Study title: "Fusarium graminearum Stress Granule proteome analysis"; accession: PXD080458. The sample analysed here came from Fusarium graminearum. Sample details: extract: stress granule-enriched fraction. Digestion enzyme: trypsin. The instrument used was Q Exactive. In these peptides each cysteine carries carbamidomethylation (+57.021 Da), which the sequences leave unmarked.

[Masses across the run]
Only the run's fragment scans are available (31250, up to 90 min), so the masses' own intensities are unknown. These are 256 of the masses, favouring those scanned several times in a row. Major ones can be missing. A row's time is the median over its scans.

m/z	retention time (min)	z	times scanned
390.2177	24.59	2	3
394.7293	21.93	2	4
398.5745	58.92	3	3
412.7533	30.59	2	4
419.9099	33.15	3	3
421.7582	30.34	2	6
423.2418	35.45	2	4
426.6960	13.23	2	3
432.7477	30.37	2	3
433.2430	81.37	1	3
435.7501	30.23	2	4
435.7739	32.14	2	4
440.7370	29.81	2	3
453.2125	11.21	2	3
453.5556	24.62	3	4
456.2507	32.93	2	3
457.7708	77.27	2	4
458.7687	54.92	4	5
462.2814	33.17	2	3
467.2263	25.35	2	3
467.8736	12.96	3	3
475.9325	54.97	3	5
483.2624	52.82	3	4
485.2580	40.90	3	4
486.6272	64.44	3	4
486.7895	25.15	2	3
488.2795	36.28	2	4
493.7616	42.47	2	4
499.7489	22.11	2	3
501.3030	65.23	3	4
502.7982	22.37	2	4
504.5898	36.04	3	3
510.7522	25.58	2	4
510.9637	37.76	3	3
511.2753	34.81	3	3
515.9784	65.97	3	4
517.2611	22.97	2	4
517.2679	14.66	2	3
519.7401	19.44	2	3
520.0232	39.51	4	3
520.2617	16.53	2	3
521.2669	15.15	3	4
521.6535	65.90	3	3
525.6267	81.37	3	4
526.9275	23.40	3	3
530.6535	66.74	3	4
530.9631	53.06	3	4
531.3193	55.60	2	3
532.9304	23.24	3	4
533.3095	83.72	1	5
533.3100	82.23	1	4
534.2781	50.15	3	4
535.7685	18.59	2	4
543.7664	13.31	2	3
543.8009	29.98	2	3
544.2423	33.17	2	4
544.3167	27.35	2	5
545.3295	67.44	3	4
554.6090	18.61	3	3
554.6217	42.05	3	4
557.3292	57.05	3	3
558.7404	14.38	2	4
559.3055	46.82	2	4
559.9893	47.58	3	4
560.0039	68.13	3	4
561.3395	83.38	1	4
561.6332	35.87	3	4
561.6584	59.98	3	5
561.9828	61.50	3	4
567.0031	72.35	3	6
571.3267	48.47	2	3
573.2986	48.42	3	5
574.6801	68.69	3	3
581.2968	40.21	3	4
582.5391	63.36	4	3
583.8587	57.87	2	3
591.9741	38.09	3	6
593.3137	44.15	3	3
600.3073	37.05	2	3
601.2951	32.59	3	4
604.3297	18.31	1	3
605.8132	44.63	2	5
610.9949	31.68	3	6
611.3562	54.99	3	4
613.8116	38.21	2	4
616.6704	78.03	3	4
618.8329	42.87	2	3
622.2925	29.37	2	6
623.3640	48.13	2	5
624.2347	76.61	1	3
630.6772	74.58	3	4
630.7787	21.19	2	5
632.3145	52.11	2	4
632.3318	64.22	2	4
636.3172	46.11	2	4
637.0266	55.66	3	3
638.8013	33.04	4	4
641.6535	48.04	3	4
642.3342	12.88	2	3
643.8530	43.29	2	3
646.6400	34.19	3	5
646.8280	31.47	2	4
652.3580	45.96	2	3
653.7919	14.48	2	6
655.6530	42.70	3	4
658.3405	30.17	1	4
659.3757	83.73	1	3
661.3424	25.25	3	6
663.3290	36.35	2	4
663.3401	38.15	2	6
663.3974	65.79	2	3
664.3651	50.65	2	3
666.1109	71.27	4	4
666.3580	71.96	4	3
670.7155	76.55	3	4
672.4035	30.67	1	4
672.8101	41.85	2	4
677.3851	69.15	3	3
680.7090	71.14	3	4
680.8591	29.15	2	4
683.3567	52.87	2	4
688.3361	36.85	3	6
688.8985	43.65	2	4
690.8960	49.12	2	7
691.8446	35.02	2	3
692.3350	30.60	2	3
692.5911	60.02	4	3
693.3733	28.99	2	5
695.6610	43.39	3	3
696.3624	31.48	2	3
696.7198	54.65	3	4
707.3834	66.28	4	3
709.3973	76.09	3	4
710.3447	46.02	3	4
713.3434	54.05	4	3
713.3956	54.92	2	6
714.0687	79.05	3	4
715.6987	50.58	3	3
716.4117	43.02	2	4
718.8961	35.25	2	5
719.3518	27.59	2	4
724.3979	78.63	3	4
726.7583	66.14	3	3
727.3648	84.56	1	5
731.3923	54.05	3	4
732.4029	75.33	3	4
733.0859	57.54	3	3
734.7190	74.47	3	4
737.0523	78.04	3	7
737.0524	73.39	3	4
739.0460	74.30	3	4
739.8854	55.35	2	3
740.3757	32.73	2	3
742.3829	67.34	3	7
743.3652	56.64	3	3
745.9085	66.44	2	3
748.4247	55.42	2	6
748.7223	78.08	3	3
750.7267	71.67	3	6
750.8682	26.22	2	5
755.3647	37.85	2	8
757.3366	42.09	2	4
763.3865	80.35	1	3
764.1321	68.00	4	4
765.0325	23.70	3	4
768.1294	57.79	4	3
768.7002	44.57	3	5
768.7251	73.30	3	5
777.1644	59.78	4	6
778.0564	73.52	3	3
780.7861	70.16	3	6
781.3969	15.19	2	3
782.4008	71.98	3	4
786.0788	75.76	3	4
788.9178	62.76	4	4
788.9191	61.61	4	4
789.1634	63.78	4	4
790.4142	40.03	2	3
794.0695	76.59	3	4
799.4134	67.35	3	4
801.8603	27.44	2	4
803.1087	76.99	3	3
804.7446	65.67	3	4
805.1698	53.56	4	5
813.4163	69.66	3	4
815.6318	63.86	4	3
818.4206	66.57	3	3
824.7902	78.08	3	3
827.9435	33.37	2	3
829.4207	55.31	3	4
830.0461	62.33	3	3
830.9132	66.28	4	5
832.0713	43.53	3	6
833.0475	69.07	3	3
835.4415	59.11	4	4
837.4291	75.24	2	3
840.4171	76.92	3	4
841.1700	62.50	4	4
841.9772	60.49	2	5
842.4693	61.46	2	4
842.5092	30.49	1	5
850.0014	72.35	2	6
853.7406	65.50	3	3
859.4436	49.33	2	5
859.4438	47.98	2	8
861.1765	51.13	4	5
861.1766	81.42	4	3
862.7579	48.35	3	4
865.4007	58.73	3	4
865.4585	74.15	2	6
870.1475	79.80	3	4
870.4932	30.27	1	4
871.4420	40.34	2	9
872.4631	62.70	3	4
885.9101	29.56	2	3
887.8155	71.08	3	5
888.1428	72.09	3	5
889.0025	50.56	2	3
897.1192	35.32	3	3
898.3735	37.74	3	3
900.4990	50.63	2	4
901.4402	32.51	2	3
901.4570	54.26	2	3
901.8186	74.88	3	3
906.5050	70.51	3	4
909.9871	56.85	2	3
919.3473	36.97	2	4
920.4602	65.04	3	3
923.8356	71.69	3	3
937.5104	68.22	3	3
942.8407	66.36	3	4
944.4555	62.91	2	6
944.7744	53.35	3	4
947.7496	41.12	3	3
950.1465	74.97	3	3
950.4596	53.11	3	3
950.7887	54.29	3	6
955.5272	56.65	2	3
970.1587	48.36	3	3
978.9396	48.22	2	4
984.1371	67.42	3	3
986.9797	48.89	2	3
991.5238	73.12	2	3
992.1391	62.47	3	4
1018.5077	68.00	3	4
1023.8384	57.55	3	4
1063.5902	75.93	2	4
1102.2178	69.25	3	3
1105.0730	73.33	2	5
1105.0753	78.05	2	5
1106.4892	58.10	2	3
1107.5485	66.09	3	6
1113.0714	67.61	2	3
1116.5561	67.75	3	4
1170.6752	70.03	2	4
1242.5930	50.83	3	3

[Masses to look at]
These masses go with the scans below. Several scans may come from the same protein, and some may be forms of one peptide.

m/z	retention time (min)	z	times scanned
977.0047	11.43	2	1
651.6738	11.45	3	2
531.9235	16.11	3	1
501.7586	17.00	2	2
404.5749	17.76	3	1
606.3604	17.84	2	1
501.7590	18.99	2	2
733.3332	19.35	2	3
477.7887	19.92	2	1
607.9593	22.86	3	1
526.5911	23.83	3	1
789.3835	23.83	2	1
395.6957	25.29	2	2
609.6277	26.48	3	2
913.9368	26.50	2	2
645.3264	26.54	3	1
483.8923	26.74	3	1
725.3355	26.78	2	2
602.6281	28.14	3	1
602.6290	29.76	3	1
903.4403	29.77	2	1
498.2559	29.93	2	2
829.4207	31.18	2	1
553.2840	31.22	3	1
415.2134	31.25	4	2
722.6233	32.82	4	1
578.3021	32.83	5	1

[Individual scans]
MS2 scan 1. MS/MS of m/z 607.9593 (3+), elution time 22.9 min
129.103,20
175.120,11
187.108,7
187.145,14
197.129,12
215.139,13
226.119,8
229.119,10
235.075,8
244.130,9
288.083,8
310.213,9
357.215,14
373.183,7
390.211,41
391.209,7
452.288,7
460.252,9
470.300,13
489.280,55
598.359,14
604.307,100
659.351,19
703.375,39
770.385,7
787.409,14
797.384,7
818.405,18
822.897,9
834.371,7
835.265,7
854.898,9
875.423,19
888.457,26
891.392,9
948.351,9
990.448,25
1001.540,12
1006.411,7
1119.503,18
Peak labels:
175.12	y1
390.21	y3
489.28	y4
604.31	y5
703.38	y6
818.41	y7
875.42	y8
990.45	y9
797.38	y14^2
854.90	y15^2
229.12	b2
357.22	b3
470.30	b4
598.36	b5
1119.50	b10
373.18	y3-17
822.90	y15-64^2
452.29	b4-18
187.11	VS internal
235.08	SM(ox) internal
244.13	DK internal
288.08	DGD internal
Proposed peptide: IDKIQSM(ox)DGDVDVSQR
Confidence in the match: 99%
Protein: Uncharacterized protein (FUG_LOCUS187951, A0A4U9EXN3, Gibberella zeae)

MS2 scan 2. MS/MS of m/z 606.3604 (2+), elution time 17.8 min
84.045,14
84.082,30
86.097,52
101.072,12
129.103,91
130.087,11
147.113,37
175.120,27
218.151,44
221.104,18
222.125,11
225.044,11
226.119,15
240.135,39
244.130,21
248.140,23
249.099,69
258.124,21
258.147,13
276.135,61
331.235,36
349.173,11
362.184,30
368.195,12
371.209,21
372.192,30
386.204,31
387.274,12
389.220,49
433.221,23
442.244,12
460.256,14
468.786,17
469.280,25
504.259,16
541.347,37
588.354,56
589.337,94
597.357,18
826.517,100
Peak labels:
175.12	y1
387.27	y3
826.52	y7
258.15	b2
386.20	b3
468.79	y8-18^2
469.28	y8-17^2
240.14	b2-18
368.20	b3-18
597.36	p-18^2
84.05	E-18 immonium
84.08	K-17 immonium
86.10	L/I immonium
101.07	Q immonium
Proposed peptide: EKQPVKDLVR
Confidence in the match: 90%
Protein: Uncharacterized protein (FUG_LOCUS187951, A0A4U9EXN3, Gibberella zeae)

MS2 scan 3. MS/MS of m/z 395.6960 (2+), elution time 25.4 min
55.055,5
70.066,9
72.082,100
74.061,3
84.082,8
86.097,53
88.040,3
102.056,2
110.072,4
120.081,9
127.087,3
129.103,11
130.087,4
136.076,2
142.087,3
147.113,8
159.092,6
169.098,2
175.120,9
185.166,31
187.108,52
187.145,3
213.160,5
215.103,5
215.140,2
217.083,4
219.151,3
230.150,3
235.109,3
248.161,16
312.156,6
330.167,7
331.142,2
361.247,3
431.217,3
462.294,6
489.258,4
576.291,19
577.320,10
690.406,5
Peak labels:
175.12	y1
489.26	y4
576.29	y5
215.10	b2
88.04	a1
187.11	a2
331.14	SGW internal
72.08	V immonium
159.09	W immonium
Proposed peptide: DVSGWAR
Confidence in the match: 85%
Protein: Uncharacterized protein (FUG_LOCUS187951, A0A4U9EXN3, Gibberella zeae)

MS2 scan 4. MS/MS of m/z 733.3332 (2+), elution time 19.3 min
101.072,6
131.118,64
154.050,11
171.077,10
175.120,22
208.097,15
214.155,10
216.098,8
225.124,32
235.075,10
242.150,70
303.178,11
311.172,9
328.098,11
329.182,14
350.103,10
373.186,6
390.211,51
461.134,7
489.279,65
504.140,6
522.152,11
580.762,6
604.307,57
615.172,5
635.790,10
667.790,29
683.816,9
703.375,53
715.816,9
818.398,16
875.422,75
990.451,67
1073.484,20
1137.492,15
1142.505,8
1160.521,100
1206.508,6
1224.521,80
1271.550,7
Against scan 1, this peptide measures about 356.20 Da lighter. The peaks in common include scan 1's y1, y3, y4, y5, y6, y7, y8 and y9. Moved by the same mass: that scan's b5 to 242.15 (b2 here).
Peak labels:
175.12	y1
303.18	y2
390.21	y3
489.28	y4
604.31	y5
703.38	y6
818.40	y7
875.42	y8
990.45	y9
1137.49	y10
1224.52	y11
242.15	b2
329.18	b3
373.19	y3-17
1073.48	y10-64
1160.52	y11-64
1206.51	y11-18
667.79	y12-18^2
225.12	b2-17
311.17	b3-18
214.16	a2
216.10	QS internal
235.08	SM(ox) internal
350.10	SM(ox)D internal
101.07	Q immonium
Proposed peptide: IQSM(ox)DGDVDVSQR
Confidence in the match: 99%
Protein: Uncharacterized protein (FUG_LOCUS187951, A0A4U9EXN3, Gibberella zeae)

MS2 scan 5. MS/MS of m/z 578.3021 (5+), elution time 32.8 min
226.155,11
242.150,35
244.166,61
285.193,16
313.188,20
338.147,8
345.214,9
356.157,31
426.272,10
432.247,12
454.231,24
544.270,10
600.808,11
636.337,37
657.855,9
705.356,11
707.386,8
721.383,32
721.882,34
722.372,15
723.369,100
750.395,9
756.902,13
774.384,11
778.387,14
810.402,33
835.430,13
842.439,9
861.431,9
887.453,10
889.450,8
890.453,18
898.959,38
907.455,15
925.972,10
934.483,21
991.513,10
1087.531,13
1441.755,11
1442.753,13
Peak labels:
244.17	y2
345.21	y3
432.25	y4
636.34	y6
723.37	y7
810.40	y8
907.46	y9
454.23	y9^2
242.15	b3
313.19	b4
426.27	b5
722.37	b22^3
226.16	y2-18
705.36	y7-18
889.45	y9-18
285.19	a4
338.15	AEH internal
356.16	PGSN internal
Proposed peptide: LAGALIAEHGKDIQHAPGSNPSSGFSTPK
Confidence in the match: 90%
Protein: Uncharacterized protein (FUG_LOCUS187951, A0A4U9EXN3, Gibberella zeae)

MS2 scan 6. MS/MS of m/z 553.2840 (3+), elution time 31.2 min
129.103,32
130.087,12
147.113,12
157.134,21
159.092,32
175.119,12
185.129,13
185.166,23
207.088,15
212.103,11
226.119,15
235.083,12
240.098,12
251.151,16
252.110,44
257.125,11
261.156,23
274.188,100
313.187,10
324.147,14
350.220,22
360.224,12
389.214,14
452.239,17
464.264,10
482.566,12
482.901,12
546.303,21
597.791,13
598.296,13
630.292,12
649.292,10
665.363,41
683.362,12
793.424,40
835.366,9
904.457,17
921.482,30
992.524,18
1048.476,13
Peak labels:
147.11	y1
261.16	y2
360.22	y3
546.30	y4
683.36	y5
597.79	y9^2
482.57	y11^3
350.22	b3
464.26	b4
129.10	y1-18
130.09	y1-17
185.17	a2
835.37	PNNWHW internal
159.09	W immonium
482.90	y11^3+i
598.30	y9^2+i
Proposed peptide: VLHNPNNWHWVNK
Confidence in the match: 99%
Protein: Uncharacterized protein (FUG_LOCUS187951, A0A4U9EXN3, Gibberella zeae)

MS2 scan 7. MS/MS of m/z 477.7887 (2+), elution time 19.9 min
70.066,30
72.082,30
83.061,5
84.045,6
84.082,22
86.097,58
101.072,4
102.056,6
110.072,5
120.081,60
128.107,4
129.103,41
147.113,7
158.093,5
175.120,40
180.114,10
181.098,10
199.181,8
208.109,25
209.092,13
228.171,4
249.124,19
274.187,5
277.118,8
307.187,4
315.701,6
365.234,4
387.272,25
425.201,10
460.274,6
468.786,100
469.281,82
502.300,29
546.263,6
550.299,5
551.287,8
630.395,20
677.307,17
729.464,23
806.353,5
Peak labels:
175.12	y1
274.19	y2
387.27	y3
502.30	y4
630.40	y5
315.70	y5^2
729.46	y6
365.23	y6^2
158.09	y1-17
307.19	y5-17^2
208.11	b2-18
209.09	b2-17
550.30	b5-18
551.29	b5-17
101.07	a1
468.79	p-18^2
469.28	p-17^2
228.17	VK internal
70.07	P immonium
72.08	V immonium
84.05	Q-17 immonium
84.08	K-17 immonium
86.10	L/I immonium
Proposed peptide: QPVKDLVR
Confidence in the match: 99%
Protein: Uncharacterized protein (FUG_LOCUS187951, A0A4U9EXN3, Gibberella zeae)

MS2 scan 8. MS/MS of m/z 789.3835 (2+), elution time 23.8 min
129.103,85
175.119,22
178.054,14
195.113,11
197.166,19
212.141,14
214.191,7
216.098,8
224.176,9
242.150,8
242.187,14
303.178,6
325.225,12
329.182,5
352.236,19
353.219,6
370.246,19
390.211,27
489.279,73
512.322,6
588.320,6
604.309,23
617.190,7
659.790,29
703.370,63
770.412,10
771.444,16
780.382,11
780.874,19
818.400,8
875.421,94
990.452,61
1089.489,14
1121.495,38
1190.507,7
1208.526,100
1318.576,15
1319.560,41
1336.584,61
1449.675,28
Relative to scan 4, this peptide measures about 112.10 Da heavier. The peaks in common include that scan's y2, y3, y4, y5, y6, y7, y8 and y9.
Peak labels:
175.12	y1
303.18	y2
390.21	y3
489.28	y4
604.31	y5
703.37	y6
818.40	y7
875.42	y8
990.45	y9
1121.50	y10
1208.53	y11
1336.58	y12
1449.68	y13
242.19	b2
370.25	b3
588.32	b5
1089.49	b10
1190.51	y11-18
1318.58	y12-18
1319.56	y12-17
659.79	y12-18^2
224.18	b2-18
352.24	b3-18
353.22	b3-17
214.19	a2
780.38	p-18^2
780.87	p-17^2
216.10	QS internal
242.15	IQ internal
329.18	IQS internal
Proposed peptide: KIQSMDGDVDVSQR
Confidence in the match: 99%
Protein: Uncharacterized protein (FUG_LOCUS187951, A0A4U9EXN3, Gibberella zeae)

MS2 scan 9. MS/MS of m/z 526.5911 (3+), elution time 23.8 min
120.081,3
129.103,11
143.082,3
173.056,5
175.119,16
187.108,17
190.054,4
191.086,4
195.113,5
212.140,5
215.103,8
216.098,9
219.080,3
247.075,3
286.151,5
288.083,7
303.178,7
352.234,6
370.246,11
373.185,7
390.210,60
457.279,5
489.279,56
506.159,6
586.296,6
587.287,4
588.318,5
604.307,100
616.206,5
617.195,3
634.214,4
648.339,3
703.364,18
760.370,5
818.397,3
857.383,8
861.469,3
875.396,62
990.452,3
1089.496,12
Same neutral mass as scan 8, at another charge and at about the same time. Shared peaks include scan 8's b10, y1, y2, y3, y4, y5, y7 and y9.
Peak labels:
175.12	y1
303.18	y2
390.21	y3
489.28	y4
604.31	y5
818.40	y7
990.45	y9
370.25	b3
457.28	b4
588.32	b5
760.37	b7
875.40	b8
1089.50	b10
286.15	y2-17
373.19	y3-17
586.30	y5-18
352.23	b3-18
857.38	b8-18
173.06	DG internal
187.11	VS internal
191.09	SM-28 internal
215.10	DV internal
216.10	QS internal
219.08	SM internal
247.08	MD internal
288.08	DGD internal
Proposed peptide: KIQSMDGDVDVSQR
Confidence in the match: 99%
Protein: Uncharacterized protein (FUG_LOCUS187951, A0A4U9EXN3, Gibberella zeae)

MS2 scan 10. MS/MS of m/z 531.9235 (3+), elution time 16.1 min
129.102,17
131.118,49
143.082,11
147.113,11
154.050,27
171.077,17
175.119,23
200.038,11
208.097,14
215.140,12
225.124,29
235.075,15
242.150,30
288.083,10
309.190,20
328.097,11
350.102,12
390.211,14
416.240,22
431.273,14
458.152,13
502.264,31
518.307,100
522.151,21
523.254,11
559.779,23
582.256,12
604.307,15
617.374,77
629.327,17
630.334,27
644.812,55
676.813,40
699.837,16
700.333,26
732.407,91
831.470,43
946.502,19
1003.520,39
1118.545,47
Compared with scan 4, the neutral mass is about 128.10 Da heavier. The peaks in common include scan 4's b2. Shifted by that mass: that scan's y2 to 431.27 (y3 here), y3 to 518.31 (y4 here), y4 to 617.37 (y5 here), y5 to 732.41 (y6 here), y6 to 831.47 (y7 here).
Peak labels:
147.11	y1
431.27	y3
518.31	y4
617.37	y5
309.19	y5^2
732.41	y6
831.47	y7
416.24	y7^2
946.50	y8
1003.52	y9
502.26	y9^2
1118.55	y10
559.78	y10^2
676.81	y12^2
242.15	b2
129.10	y1-18
644.81	y12-64^2
225.12	b2-17
235.08	SM(ox) internal
288.08	DGD internal
350.10	SM(ox)D internal
Proposed peptide: IQSM(ox)DGDVDVSQRK
Confidence in the match: 99%
Protein: Uncharacterized protein (FUG_LOCUS187951, A0A4U9EXN3, Gibberella zeae)

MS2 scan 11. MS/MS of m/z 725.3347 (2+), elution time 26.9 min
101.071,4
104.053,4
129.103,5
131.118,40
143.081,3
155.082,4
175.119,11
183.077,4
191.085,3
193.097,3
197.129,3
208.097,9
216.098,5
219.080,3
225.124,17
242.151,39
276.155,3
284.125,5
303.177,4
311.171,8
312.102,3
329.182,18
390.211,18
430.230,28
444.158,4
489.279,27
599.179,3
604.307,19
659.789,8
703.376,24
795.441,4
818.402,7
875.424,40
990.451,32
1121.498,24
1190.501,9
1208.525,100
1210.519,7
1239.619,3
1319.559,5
Compared with scan 4, this peptide measures about 16.00 Da lighter. Recurring here: that scan's y2, y3, y4, y5, y6, y7, y8 and y9. Shifted by that mass: scan 4's y10 to 1121.50, y11 to 1208.53.
Peak labels:
175.12	y1
303.18	y2
390.21	y3
489.28	y4
604.31	y5
703.38	y6
818.40	y7
875.42	y8
990.45	y9
1121.50	y10
1208.53	y11
242.15	b2
329.18	b3
1319.56	y12-17
659.79	y12-18^2
225.12	b2-17
311.17	b3-18
191.09	SM-28 internal
216.10	QS internal
219.08	SM internal
101.07	Q immonium
104.05	M immonium
Proposed peptide: IQSMDGDVDVSQR
Confidence in the match: 99%
Protein: Uncharacterized protein (FUG_LOCUS187951, A0A4U9EXN3, Gibberella zeae)

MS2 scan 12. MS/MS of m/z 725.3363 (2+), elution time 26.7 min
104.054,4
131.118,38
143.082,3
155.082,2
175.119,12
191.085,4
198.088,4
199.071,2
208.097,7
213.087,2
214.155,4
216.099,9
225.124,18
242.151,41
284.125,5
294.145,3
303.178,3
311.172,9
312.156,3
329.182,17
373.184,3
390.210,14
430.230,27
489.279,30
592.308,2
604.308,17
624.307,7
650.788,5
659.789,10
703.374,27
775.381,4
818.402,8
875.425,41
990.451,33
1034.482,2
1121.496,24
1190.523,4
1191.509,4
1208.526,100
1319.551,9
The same precursor as scan 11 and at about the same time. Recurring here: scan 11's y4, y5, y6, y7, y8, y9, y10 and y11.
Peak labels:
175.12	y1
303.18	y2
390.21	y3
489.28	y4
604.31	y5
703.37	y6
818.40	y7
875.43	y8
990.45	y9
1121.50	y10
1208.53	y11
242.15	b2
329.18	b3
373.18	y3-17
1190.52	y11-18
1319.55	y12-17
659.79	y12-18^2
225.12	b2-17
311.17	b3-18
312.16	b3-17
214.16	a2
198.09	QS-18 internal
216.10	QS internal
104.05	M immonium
Proposed peptide: IQSMDGDVDVSQR
Confidence in the match: 99%
Protein: Uncharacterized protein (FUG_LOCUS187951, A0A4U9EXN3, Gibberella zeae)

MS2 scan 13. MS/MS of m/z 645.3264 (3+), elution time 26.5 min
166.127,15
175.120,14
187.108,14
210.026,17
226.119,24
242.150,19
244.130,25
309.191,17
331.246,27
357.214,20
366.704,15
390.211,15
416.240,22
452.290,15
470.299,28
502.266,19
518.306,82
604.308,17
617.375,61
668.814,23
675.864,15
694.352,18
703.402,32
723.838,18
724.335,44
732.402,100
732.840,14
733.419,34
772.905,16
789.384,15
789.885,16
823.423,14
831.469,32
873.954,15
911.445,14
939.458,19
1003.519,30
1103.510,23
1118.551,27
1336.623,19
Against scan 10, this peptide measures about 340.21 Da heavier. Recurring here: that scan's y5, y5^2, y6, y7, y7^2, y9, y9^2 and y10.
Peak labels:
518.31	y4
617.38	y5
309.19	y5^2
732.40	y6
366.70	y6^2
831.47	y7
416.24	y7^2
1003.52	y9
502.27	y9^2
1118.55	y10
1336.62	y12
668.81	y12^2
732.84	y13^2
789.38	y14^2
357.21	b3
470.30	b4
1103.51	b10
723.84	y13-18^2
724.34	y13-17^2
452.29	b4-18
187.11	VS internal
242.15	IQ internal
244.13	DK internal
789.89	y14^2+i
Proposed peptide: IDKIQSMDGDVDVSQRK
Confidence in the match: 99%
Protein: Uncharacterized protein (FUG_LOCUS187951, A0A4U9EXN3, Gibberella zeae)

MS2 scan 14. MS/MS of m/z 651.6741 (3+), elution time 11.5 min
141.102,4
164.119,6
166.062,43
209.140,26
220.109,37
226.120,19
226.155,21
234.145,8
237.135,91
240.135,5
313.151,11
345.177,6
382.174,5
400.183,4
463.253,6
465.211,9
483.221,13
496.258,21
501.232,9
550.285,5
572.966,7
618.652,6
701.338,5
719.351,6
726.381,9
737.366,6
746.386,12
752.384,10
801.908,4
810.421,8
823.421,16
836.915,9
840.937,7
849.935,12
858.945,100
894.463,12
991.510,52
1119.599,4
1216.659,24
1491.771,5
Peak labels:
234.15	y2
463.25	y4
550.29	y5
752.38	y7
823.42	y8
894.46	y9
991.51	y10
496.26	y10^2
1119.60	y11
1216.66	y12
1491.77	y15
746.39	y15^2
810.42	y16^2
858.95	y17^2
572.97	y17^3
618.65	y18^3
237.14	b2
737.37	b7
345.18	y3-17
801.91	y16-17^2
849.94	y17-18^2
719.35	b7-18
209.14	a2
226.12	PQ internal
226.16	PK internal
240.14	PAA internal
313.15	PQS internal
400.18	PQSS internal
501.23	PQSST internal
Proposed peptide: VHPQSSTPKPAATTSTQSK
Confidence in the match: 99%
Protein: Uncharacterized protein (FUG_LOCUS187951, A0A4U9EXN3, Gibberella zeae)

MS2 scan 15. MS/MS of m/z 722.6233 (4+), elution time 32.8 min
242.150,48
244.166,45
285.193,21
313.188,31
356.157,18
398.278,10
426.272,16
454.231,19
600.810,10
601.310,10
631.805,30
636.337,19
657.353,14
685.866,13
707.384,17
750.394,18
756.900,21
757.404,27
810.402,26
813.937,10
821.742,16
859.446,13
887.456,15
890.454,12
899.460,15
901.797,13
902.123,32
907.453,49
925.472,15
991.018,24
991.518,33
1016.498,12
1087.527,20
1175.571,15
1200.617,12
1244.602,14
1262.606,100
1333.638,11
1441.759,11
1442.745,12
The same neutral mass as scan 5, at another charge and at about the same time. Shared peaks include scan 5's b3, b4, b5, y2, y6, y8, y9 and y9^2.
Peak labels:
244.17	y2
636.34	y6
810.40	y8
907.45	y9
454.23	y9^2
1262.61	y13
631.81	y13^2
1333.64	y14
901.80	y27^3
925.47	y28^3
242.15	b3
313.19	b4
426.27	b5
991.02	b20^2
1244.60	y13-18
285.19	a4
398.28	a5
356.16	PGSN internal
991.52	b20^2+i
Proposed peptide: LAGALIAEHGKDIQHAPGSNPSSGFSTPK
Confidence in the match: 90%
Protein: Uncharacterized protein (FUG_LOCUS187951, A0A4U9EXN3, Gibberella zeae)

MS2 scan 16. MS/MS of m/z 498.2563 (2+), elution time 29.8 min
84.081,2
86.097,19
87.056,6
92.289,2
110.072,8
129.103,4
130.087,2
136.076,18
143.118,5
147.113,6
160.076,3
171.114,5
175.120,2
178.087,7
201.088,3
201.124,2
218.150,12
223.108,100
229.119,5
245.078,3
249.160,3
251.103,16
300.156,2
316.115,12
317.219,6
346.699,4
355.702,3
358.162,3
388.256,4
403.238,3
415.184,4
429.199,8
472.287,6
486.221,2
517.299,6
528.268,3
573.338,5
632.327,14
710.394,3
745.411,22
Peak labels:
147.11	y1
218.15	y2
317.22	y3
388.26	y4
517.30	y5
632.33	y6
745.41	y7
251.10	b2
129.10	y1-18
130.09	y1-17
201.12	y2-17
223.11	a2
143.12	AV-28 internal
171.11	AV internal
201.09	EA internal
229.12	LD internal
245.08	DE internal
300.16	EAV internal
316.12	DEA internal
358.16	LDE internal
415.18	DEAV internal
429.20	LDEA internal
84.08	K-17 immonium
86.10	L/I immonium
136.08	Y immonium
Proposed peptide: SYLDEAVAK
Confidence in the match: 99%
Protein: Uncharacterized protein (FUG_LOCUS187951, A0A4U9EXN3, Gibberella zeae)

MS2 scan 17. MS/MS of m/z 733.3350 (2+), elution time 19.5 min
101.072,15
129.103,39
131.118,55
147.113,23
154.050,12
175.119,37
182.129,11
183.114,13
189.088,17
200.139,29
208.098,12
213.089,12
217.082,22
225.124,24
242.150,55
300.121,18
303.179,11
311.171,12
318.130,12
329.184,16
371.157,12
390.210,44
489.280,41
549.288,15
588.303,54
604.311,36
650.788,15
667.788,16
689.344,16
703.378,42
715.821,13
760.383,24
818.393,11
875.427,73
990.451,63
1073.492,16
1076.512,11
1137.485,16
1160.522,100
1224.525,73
Same precursor as scan 4 and at about the same time. The peaks in common include that scan's y4, y5, y6, y7, y8, y9, y10 and y11.
Peak labels:
175.12	y1
303.18	y2
390.21	y3
489.28	y4
604.31	y5
703.38	y6
818.39	y7
875.43	y8
990.45	y9
1137.49	y10
1224.53	y11
242.15	b2
329.18	b3
1073.49	y10-64
1160.52	y11-64
667.79	y12-18^2
225.12	b2-17
311.17	b3-18
101.07	Q immonium
Proposed peptide: IQSM(ox)DGDVDVSQR
Confidence in the match: 99%
Protein: Uncharacterized protein (FUG_LOCUS187951, A0A4U9EXN3, Gibberella zeae)

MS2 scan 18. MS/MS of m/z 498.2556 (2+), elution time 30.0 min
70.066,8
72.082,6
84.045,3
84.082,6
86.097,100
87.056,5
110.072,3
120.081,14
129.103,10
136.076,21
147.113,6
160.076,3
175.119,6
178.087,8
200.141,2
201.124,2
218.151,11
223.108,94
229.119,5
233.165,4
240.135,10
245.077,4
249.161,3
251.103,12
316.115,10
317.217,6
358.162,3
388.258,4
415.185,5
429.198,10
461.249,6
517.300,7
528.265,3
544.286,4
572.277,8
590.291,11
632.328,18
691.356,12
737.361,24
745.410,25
The same precursor as scan 16 and at about the same time. Recurring here: that scan's b2, y1, y2, y3, y4, y5, y6 and y7.
Peak labels:
147.11	y1
218.15	y2
317.22	y3
388.26	y4
517.30	y5
632.33	y6
745.41	y7
251.10	b2
129.10	y1-18
200.14	y2-18
201.12	y2-17
223.11	a2
229.12	LD internal
245.08	DE internal
316.12	DEA internal
358.16	LDE internal
415.19	DEAV internal
429.20	LDEA internal
72.08	V immonium
84.05	E-18 immonium
84.08	K-17 immonium
86.10	L/I immonium
136.08	Y immonium
Proposed peptide: SYLDEAVAK
Confidence in the match: 99%
Protein: Uncharacterized protein (FUG_LOCUS187951, A0A4U9EXN3, Gibberella zeae)

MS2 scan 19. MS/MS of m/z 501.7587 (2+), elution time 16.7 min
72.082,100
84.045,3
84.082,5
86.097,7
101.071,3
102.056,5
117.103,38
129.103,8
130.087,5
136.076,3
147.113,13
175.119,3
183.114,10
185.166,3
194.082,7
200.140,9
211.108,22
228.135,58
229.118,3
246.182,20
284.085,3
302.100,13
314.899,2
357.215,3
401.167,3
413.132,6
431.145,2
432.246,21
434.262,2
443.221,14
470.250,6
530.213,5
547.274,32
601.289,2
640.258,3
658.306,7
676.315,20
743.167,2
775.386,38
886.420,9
Peak labels:
147.11	y1
246.18	y2
432.25	y4
547.27	y5
676.32	y6
775.39	y7
228.14	b2
129.10	y1-18
130.09	y1-17
357.22	y3-18
658.31	y6-18
886.42	y8-17
443.22	y8-18^2
211.11	b2-17
200.14	a2
229.12	VE internal
302.10	EDG internal
401.17	VEDG internal
431.15	EDGE internal
72.08	V immonium
84.05	E-18 immonium
84.08	K-17 immonium
101.07	Q immonium
102.06	E immonium
Proposed peptide: VQVEDGEVK
Confidence in the match: 99%
Protein: Uncharacterized protein (FUG_LOCUS187951, A0A4U9EXN3, Gibberella zeae)

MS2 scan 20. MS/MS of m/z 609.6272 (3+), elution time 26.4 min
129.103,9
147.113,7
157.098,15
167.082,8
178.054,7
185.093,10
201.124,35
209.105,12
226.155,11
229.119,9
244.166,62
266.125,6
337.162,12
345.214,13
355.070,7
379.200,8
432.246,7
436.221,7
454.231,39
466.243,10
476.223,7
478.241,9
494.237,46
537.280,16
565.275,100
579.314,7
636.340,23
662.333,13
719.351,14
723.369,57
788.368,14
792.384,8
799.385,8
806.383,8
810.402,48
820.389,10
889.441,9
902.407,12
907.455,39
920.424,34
Relative to scan 15, the neutral mass is about 1060.60 Da lighter. The peaks in common include scan 15's y2, y6, y8, y9 and y9^2.
Peak labels:
147.11	y1
244.17	y2
345.21	y3
432.25	y4
579.31	y5
636.34	y6
723.37	y7
810.40	y8
907.46	y9
454.23	y9^2
229.12	b2
494.24	b4
565.28	b5
662.33	b6
719.35	b7
806.38	b8
920.42	b9
129.10	y1-18
226.16	y2-18
792.38	y8-18
889.44	y9-18
476.22	b4-18
788.37	b8-18
902.41	b9-18
201.12	a2
466.24	a4
537.28	a5
157.10	PS-28 internal
167.08	PS-18 internal
185.09	PS internal
209.11	HA internal
266.13	QH internal
337.16	QHA internal
Proposed peptide: DIQHAPGSNPSSGFSTPK
Confidence in the match: 99%
Protein: Uncharacterized protein (FUG_LOCUS187951, A0A4U9EXN3, Gibberella zeae)

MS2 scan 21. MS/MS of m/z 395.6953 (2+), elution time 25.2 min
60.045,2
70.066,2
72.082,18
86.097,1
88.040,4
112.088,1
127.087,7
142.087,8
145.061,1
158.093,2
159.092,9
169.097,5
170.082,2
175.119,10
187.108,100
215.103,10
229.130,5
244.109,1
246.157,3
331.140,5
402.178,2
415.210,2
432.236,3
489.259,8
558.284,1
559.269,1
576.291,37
The same precursor as scan 3 and at about the same time. Recurring here: that scan's b2, y1, y4 and y5.
Peak labels:
175.12	y1
246.16	y2
432.24	y3
489.26	y4
576.29	y5
215.10	b2
158.09	y1-17
229.13	y2-17
415.21	y3-17
558.28	y5-18
559.27	y5-17
88.04	a1
187.11	a2
145.06	SG internal
244.11	GW internal
331.14	SGW internal
402.18	SGWA internal
60.05	S immonium
72.08	V immonium
112.09	R-17 immonium
159.09	W immonium
Proposed peptide: DVSGWAR
Confidence in the match: 99%
Protein: Uncharacterized protein (FUG_LOCUS187951, A0A4U9EXN3, Gibberella zeae)

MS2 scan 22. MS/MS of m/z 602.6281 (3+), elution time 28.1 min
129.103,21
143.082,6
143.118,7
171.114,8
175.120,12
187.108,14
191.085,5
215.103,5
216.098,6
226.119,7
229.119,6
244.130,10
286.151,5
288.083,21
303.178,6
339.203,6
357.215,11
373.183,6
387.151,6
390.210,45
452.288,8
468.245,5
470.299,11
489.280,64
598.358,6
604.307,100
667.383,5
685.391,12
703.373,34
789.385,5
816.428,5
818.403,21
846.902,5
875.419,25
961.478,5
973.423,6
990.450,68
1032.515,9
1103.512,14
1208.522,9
Relative to scan 1, the neutral mass is about 15.99 Da lighter. Recurring here: that scan's y1, y3, y4, y5, y6, y7, y8 and y9. Moved by the same mass, divided by the ion's charge: that scan's b10 to 1103.51, y14^2 to 789.39, y15^2 to 846.90.
Peak labels:
175.12	y1
303.18	y2
390.21	y3
489.28	y4
604.31	y5
703.37	y6
818.40	y7
875.42	y8
990.45	y9
1208.52	y11
789.39	y14^2
846.90	y15^2
229.12	b2
357.22	b3
470.30	b4
598.36	b5
685.39	b6
816.43	b7
1103.51	b10
286.15	y2-17
373.18	y3-17
973.42	y9-17
339.20	b3-18
452.29	b4-18
667.38	b6-18
187.11	VS internal
215.10	DV internal
216.10	QS internal
244.13	DK internal
288.08	DGD internal
387.15	DGDV internal
Proposed peptide: IDKIQSMDGDVDVSQR
Confidence in the match: 99%
Protein: Uncharacterized protein (FUG_LOCUS187951, A0A4U9EXN3, Gibberella zeae)

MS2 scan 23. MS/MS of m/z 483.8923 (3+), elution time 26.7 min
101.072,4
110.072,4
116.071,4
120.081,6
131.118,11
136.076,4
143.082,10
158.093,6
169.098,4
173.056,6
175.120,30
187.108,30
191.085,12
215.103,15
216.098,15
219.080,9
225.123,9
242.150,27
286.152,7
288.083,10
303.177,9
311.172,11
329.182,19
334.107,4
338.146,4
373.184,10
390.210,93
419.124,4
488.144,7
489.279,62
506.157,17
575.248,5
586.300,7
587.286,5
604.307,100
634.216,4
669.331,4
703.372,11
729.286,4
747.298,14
Same neutral mass as scan 11, at another charge and at about the same time. The peaks in common include that scan's b2, b3, y1, y2, y3, y4, y5 and y6.
Peak labels:
175.12	y1
303.18	y2
390.21	y3
489.28	y4
604.31	y5
703.37	y6
242.15	b2
329.18	b3
575.25	b5
747.30	b7
158.09	y1-17
286.15	y2-17
373.18	y3-17
586.30	y5-18
225.12	b2-17
311.17	b3-18
729.29	b7-18
169.10	VS-18 internal
173.06	DG internal
187.11	VS internal
191.09	SM-28 internal
215.10	DV internal
216.10	QS internal
219.08	SM internal
288.08	DGD internal
334.11	SMD internal
419.12	MDGD internal
101.07	Q immonium
Proposed peptide: IQSMDGDVDVSQR
Confidence in the match: 99%
Protein: Uncharacterized protein (FUG_LOCUS187951, A0A4U9EXN3, Gibberella zeae)

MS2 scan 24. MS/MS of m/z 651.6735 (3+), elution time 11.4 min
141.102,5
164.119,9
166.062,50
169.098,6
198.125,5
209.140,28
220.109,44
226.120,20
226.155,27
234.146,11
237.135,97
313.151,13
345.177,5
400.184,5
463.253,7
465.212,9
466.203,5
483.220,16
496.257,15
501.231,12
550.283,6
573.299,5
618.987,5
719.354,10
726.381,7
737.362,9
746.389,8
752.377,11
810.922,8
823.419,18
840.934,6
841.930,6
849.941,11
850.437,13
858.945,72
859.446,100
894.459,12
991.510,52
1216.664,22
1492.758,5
The same precursor as scan 14 and at about the same time. Shared peaks include that scan's y7, y8, y9, y10, y10^2, y12, y15^2 and y17^2.
Peak labels:
234.15	y2
463.25	y4
550.28	y5
752.38	y7
823.42	y8
894.46	y9
991.51	y10
496.26	y10^2
1216.66	y12
746.39	y15^2
858.95	y17^2
237.14	b2
737.36	b7
345.18	y3-17
849.94	y17-18^2
850.44	y17-17^2
719.35	b7-18
209.14	a2
141.10	PA-28 internal
169.10	PA internal
198.13	PQ-28 internal
226.12	PQ internal
226.16	PK internal
313.15	PQS internal
400.18	PQSS internal
501.23	PQSST internal
859.45	y17^2+i
Proposed peptide: VHPQSSTPKPAATTSTQSK
Confidence in the match: 99%
Protein: Uncharacterized protein (FUG_LOCUS187951, A0A4U9EXN3, Gibberella zeae)

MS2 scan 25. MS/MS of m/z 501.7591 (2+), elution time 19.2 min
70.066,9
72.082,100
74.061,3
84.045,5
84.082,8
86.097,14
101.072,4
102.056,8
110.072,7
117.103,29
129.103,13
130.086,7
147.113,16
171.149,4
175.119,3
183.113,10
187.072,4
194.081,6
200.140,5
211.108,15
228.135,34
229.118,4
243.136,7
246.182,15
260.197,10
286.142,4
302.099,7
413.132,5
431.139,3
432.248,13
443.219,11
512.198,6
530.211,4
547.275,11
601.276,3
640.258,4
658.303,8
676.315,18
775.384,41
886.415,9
The same precursor as scan 19, but 3 min later. Recurring here: that scan's b2, y1, y2, y4, y5, y6 and y7.
Peak labels:
147.11	y1
246.18	y2
432.25	y4
547.28	y5
676.32	y6
775.38	y7
228.14	b2
129.10	y1-18
130.09	y1-17
658.30	y6-18
886.42	y8-17
443.22	y8-18^2
211.11	b2-17
200.14	a2
187.07	GE internal
229.12	VE internal
286.14	GEV internal
302.10	EDG internal
431.14	EDGE internal
72.08	V immonium
84.05	E-18 immonium
84.08	K-17 immonium
101.07	Q immonium
102.06	E immonium
Proposed peptide: VQVEDGEVK
Confidence in the match: 99%
Protein: Uncharacterized protein (FUG_LOCUS187951, A0A4U9EXN3, Gibberella zeae)

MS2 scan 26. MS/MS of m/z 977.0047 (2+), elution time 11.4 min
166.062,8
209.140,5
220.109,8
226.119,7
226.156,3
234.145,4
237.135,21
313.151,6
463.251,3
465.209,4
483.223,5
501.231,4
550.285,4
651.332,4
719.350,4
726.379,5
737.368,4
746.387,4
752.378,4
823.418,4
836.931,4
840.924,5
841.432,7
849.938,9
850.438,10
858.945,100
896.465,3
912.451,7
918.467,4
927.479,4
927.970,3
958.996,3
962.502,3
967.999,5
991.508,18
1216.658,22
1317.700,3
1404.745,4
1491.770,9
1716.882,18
The same neutral mass as scan 24, at another charge and at about the same time. The peaks in common include scan 24's y4, y5, y7, y8, y10, y12, y15^2 and y17^2.
Peak labels:
234.15	y2
463.25	y4
550.29	y5
651.33	y6
752.38	y7
823.42	y8
991.51	y10
1216.66	y12
1317.70	y13
1404.75	y14
1491.77	y15
746.39	y15^2
1716.88	y17
858.95	y17^2
927.48	y18^2
237.14	b2
962.50	b9
849.94	y17-18^2
850.44	y17-17^2
918.47	y18-18^2
719.35	b7-18
209.14	a2
968.00	p-18^2
226.12	PQ internal
226.16	PK internal
313.15	PQS internal
501.23	PQSST internal
Proposed peptide: VHPQSSTPKPAATTSTQSK
Confidence in the match: 99%
Protein: Uncharacterized protein (FUG_LOCUS187951, A0A4U9EXN3, Gibberella zeae)

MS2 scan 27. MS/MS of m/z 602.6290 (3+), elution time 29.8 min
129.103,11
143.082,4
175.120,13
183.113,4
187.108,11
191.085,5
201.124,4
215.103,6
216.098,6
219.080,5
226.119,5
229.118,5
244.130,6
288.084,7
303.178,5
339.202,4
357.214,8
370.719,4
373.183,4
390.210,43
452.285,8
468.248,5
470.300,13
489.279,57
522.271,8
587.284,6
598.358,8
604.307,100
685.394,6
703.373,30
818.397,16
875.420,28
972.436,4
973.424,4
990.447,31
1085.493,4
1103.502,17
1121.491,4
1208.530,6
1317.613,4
The same precursor as scan 22, but 2 min later. Shared peaks include that scan's y3, y4, y5, y6, y7, y8, y9 and y11.
Peak labels:
175.12	y1
303.18	y2
390.21	y3
489.28	y4
604.31	y5
703.37	y6
818.40	y7
875.42	y8
990.45	y9
1121.49	y10
1208.53	y11
229.12	b2
357.21	b3
470.30	b4
598.36	b5
685.39	b6
1103.50	b10
1317.61	b12
373.18	y3-17
587.28	y5-17
972.44	y9-18
973.42	y9-17
339.20	b3-18
452.29	b4-18
1085.49	b10-18
201.12	a2
187.11	VS internal
191.09	SM-28 internal
215.10	DV internal
216.10	QS internal
219.08	SM internal
244.13	DK internal
288.08	DGD internal
Proposed peptide: IDKIQSMDGDVDVSQR
Confidence in the match: 99%
Protein: Uncharacterized protein (FUG_LOCUS187951, A0A4U9EXN3, Gibberella zeae)

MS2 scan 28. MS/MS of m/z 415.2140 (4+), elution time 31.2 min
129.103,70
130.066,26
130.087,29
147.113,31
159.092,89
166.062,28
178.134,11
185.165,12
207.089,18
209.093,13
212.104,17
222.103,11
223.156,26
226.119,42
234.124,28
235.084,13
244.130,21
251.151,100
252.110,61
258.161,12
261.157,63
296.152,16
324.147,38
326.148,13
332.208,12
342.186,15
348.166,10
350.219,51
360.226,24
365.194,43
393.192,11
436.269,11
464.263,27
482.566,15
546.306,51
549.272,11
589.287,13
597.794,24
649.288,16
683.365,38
The same neutral mass as scan 6, at another charge and at about the same time. Shared peaks include that scan's b4, y1, y2, y3, y4, y5, y9^2 and y11^3.
Peak labels:
147.11	y1
261.16	y2
360.23	y3
546.31	y4
683.37	y5
342.19	y5^2
549.27	y8^2
597.79	y9^2
482.57	y11^3
350.22	b3
464.26	b4
129.10	y1-18
130.09	y1-17
244.13	y2-17
589.29	y9-17^2
332.21	b3-18
185.17	a2
436.27	a4
212.10	NP internal
223.16	LH-28 internal
251.15	LH internal
252.11	HN internal
296.15	WH-28 internal
324.15	WH internal
326.15	NPN internal
365.19	LHN internal
649.29	PNNWH internal
159.09	W immonium
Proposed peptide: VLHNPNNWHWVNK
Confidence in the match: 99%
Protein: Uncharacterized protein (FUG_LOCUS187951, A0A4U9EXN3, Gibberella zeae)

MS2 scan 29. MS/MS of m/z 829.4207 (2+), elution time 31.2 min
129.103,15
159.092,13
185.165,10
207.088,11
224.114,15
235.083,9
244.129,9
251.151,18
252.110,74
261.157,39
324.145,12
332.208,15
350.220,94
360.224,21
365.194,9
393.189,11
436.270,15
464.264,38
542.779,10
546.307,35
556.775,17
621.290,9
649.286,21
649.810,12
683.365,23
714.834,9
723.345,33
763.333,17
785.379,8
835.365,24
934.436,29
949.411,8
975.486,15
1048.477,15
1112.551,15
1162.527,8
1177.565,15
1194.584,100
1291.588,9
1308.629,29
The same neutral mass as scan 28, in a different charge state and at about the same time. Shared peaks include scan 28's b3, b4, y2, y3, y4 and y5.
Peak labels:
261.16	y2
360.22	y3
546.31	y4
683.37	y5
1194.58	y9
1308.63	y10
723.35	y11^2
350.22	b3
464.26	b4
975.49	b8
1112.55	b9
556.78	b9^2
649.81	b10^2
129.10	y1-18
244.13	y2-17
1177.57	y9-17
714.83	y11-17^2
332.21	b3-18
185.17	a2
436.27	a4
224.11	HN-28 internal
251.15	LH internal
252.11	HN internal
324.15	WH internal
365.19	LHN internal
649.29	PNNWH internal
835.37	PNNWHW internal
159.09	W immonium
Proposed peptide: VLHNPNNWHWVNK
Confidence in the match: 99%
Protein: Uncharacterized protein (FUG_LOCUS187951, A0A4U9EXN3, Gibberella zeae)

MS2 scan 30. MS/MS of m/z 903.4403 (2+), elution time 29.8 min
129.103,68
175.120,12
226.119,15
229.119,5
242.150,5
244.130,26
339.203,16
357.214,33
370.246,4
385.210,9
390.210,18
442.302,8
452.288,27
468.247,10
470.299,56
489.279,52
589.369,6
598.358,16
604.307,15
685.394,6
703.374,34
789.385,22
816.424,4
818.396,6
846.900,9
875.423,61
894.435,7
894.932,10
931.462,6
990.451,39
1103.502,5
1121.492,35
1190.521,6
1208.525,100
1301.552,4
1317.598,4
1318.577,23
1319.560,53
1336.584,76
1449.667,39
Same neutral mass as scan 27, in a different charge state and at about the same time. Recurring here: scan 27's y4, y5, y6, y7, y8, y9, y10 and y11.
Peak labels:
175.12	y1
390.21	y3
489.28	y4
604.31	y5
703.37	y6
818.40	y7
875.42	y8
990.45	y9
1121.49	y10
1208.53	y11
1336.58	y12
1449.67	y13
789.39	y14^2
846.90	y15^2
229.12	b2
357.21	b3
470.30	b4
598.36	b5
685.39	b6
816.42	b7
931.46	b8
1103.50	b10
1317.60	b12
1190.52	y11-18
1318.58	y12-18
1319.56	y12-17
339.20	b3-18
452.29	b4-18
442.30	a4
894.44	p-18^2
894.93	p-17^2
242.15	IQ internal
244.13	DK internal
370.25	KIQ internal
Proposed peptide: IDKIQSMDGDVDVSQR
Confidence in the match: 99%
Protein: Uncharacterized protein (FUG_LOCUS187951, A0A4U9EXN3, Gibberella zeae)

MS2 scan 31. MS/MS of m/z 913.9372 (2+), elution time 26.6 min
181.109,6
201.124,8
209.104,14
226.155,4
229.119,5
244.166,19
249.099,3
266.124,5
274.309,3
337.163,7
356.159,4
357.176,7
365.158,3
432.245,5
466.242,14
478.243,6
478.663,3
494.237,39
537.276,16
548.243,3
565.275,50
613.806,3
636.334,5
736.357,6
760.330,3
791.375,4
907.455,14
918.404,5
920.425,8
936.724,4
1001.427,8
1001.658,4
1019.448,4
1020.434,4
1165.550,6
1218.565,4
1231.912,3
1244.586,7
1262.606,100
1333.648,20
Same neutral mass as scan 20, at another charge and at about the same time. Recurring here: that scan's b2, b4, b5, b9, y2, y4, y6 and y9.
Peak labels:
244.17	y2
432.25	y4
636.33	y6
907.46	y9
1165.55	y12
1262.61	y13
1333.65	y14
229.12	b2
357.18	b3
494.24	b4
565.28	b5
920.43	b9
226.16	y2-18
1244.59	y13-18
791.38	y16-17^2
548.24	b5-17
201.12	a2
466.24	a4
537.28	a5
181.11	HA-28 internal
209.10	HA internal
266.12	QH internal
337.16	QHA internal
356.16	PGSN internal
Proposed peptide: DIQHAPGSNPSSGFSTPK
Confidence in the match: 99%
Protein: Uncharacterized protein (FUG_LOCUS187951, A0A4U9EXN3, Gibberella zeae)

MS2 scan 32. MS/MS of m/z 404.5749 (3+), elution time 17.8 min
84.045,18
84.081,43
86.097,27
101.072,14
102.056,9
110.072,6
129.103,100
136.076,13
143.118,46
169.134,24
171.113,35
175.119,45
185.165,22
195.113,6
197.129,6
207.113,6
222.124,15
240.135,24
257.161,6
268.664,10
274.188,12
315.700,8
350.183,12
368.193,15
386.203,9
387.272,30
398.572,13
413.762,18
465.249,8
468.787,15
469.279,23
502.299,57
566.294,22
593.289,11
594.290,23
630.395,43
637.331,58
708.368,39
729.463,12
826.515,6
The same neutral mass as scan 2, at another charge and at about the same time. The peaks in common include that scan's b3, y1, y3 and y7.
Peak labels:
175.12	y1
274.19	y2
387.27	y3
502.30	y4
630.40	y5
315.70	y5^2
729.46	y6
826.52	y7
413.76	y7^2
386.20	b3
257.16	y2-17
468.79	y8-18^2
469.28	y8-17^2
240.14	b2-18
368.19	b3-18
465.25	b4-18
102.06	a1
398.57	p-18^3
169.13	PV-28 internal
197.13	PV internal
84.05	E-18 immonium
84.08	K-17 immonium
86.10	L/I immonium
101.07	Q immonium
Proposed peptide: EKQPVKDLVR
Confidence in the match: 99%
Protein: Uncharacterized protein (FUG_LOCUS187951, A0A4U9EXN3, Gibberella zeae)

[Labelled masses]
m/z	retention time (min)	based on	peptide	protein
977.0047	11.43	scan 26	VHPQSSTPKPAATTSTQSK	Uncharacterized protein (A0A4U9EXN3)
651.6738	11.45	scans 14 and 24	VHPQSSTPKPAATTSTQSK	Uncharacterized protein (A0A4U9EXN3)
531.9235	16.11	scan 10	IQSM(ox)DGDVDVSQRK	Uncharacterized protein (A0A4U9EXN3)
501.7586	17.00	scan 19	VQVEDGEVK	Uncharacterized protein (A0A4U9EXN3)
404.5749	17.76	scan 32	EKQPVKDLVR	Uncharacterized protein (A0A4U9EXN3)
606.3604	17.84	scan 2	EKQPVKDLVR	Uncharacterized protein (A0A4U9EXN3)
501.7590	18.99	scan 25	VQVEDGEVK	Uncharacterized protein (A0A4U9EXN3)
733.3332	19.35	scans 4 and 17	IQSM(ox)DGDVDVSQR	Uncharacterized protein (A0A4U9EXN3)
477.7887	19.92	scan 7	QPVKDLVR	Uncharacterized protein (A0A4U9EXN3)
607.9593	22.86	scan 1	IDKIQSM(ox)DGDVDVSQR	Uncharacterized protein (A0A4U9EXN3)
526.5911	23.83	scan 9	KIQSMDGDVDVSQR	Uncharacterized protein (A0A4U9EXN3)
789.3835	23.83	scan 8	KIQSMDGDVDVSQR	Uncharacterized protein (A0A4U9EXN3)
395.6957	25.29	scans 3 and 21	DVSGWAR	Uncharacterized protein (A0A4U9EXN3)
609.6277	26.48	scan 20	DIQHAPGSNPSSGFSTPK	Uncharacterized protein (A0A4U9EXN3)
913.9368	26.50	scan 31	DIQHAPGSNPSSGFSTPK	Uncharacterized protein (A0A4U9EXN3)
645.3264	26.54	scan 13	IDKIQSMDGDVDVSQRK	Uncharacterized protein (A0A4U9EXN3)
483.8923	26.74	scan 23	IQSMDGDVDVSQR	Uncharacterized protein (A0A4U9EXN3)
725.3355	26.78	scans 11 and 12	IQSMDGDVDVSQR	Uncharacterized protein (A0A4U9EXN3)
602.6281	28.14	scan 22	IDKIQSMDGDVDVSQR	Uncharacterized protein (A0A4U9EXN3)
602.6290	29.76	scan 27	IDKIQSMDGDVDVSQR	Uncharacterized protein (A0A4U9EXN3)
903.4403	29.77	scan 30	IDKIQSMDGDVDVSQR	Uncharacterized protein (A0A4U9EXN3)
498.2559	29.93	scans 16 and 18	SYLDEAVAK	Uncharacterized protein (A0A4U9EXN3)
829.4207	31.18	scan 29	VLHNPNNWHWVNK	Uncharacterized protein (A0A4U9EXN3)
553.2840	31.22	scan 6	VLHNPNNWHWVNK	Uncharacterized protein (A0A4U9EXN3)
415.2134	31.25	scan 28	VLHNPNNWHWVNK	Uncharacterized protein (A0A4U9EXN3)
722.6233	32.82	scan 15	LAGALIAEHGKDIQHAPGSNPSSGFSTPK	Uncharacterized protein (A0A4U9EXN3)
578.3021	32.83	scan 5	LAGALIAEHGKDIQHAPGSNPSSGFSTPK	Uncharacterized protein (A0A4U9EXN3)

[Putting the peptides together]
- Scans 1, 2, 3, 4, 5, 6, 7, 8, 9, 10, 11, 12, 13, 14, 15, 16, 17, 18, 19, 20, 21, 22, 23, 24, 25, 26, 27, 28, 29, 30, 31 and 32: 14 peptides of Uncharacterized protein (FUG_LOCUS187951, A0A4U9EXN3, Gibberella zeae). These scans cover residues 2-39, 42-58, 113-122 and 136-183 of its 325 residues.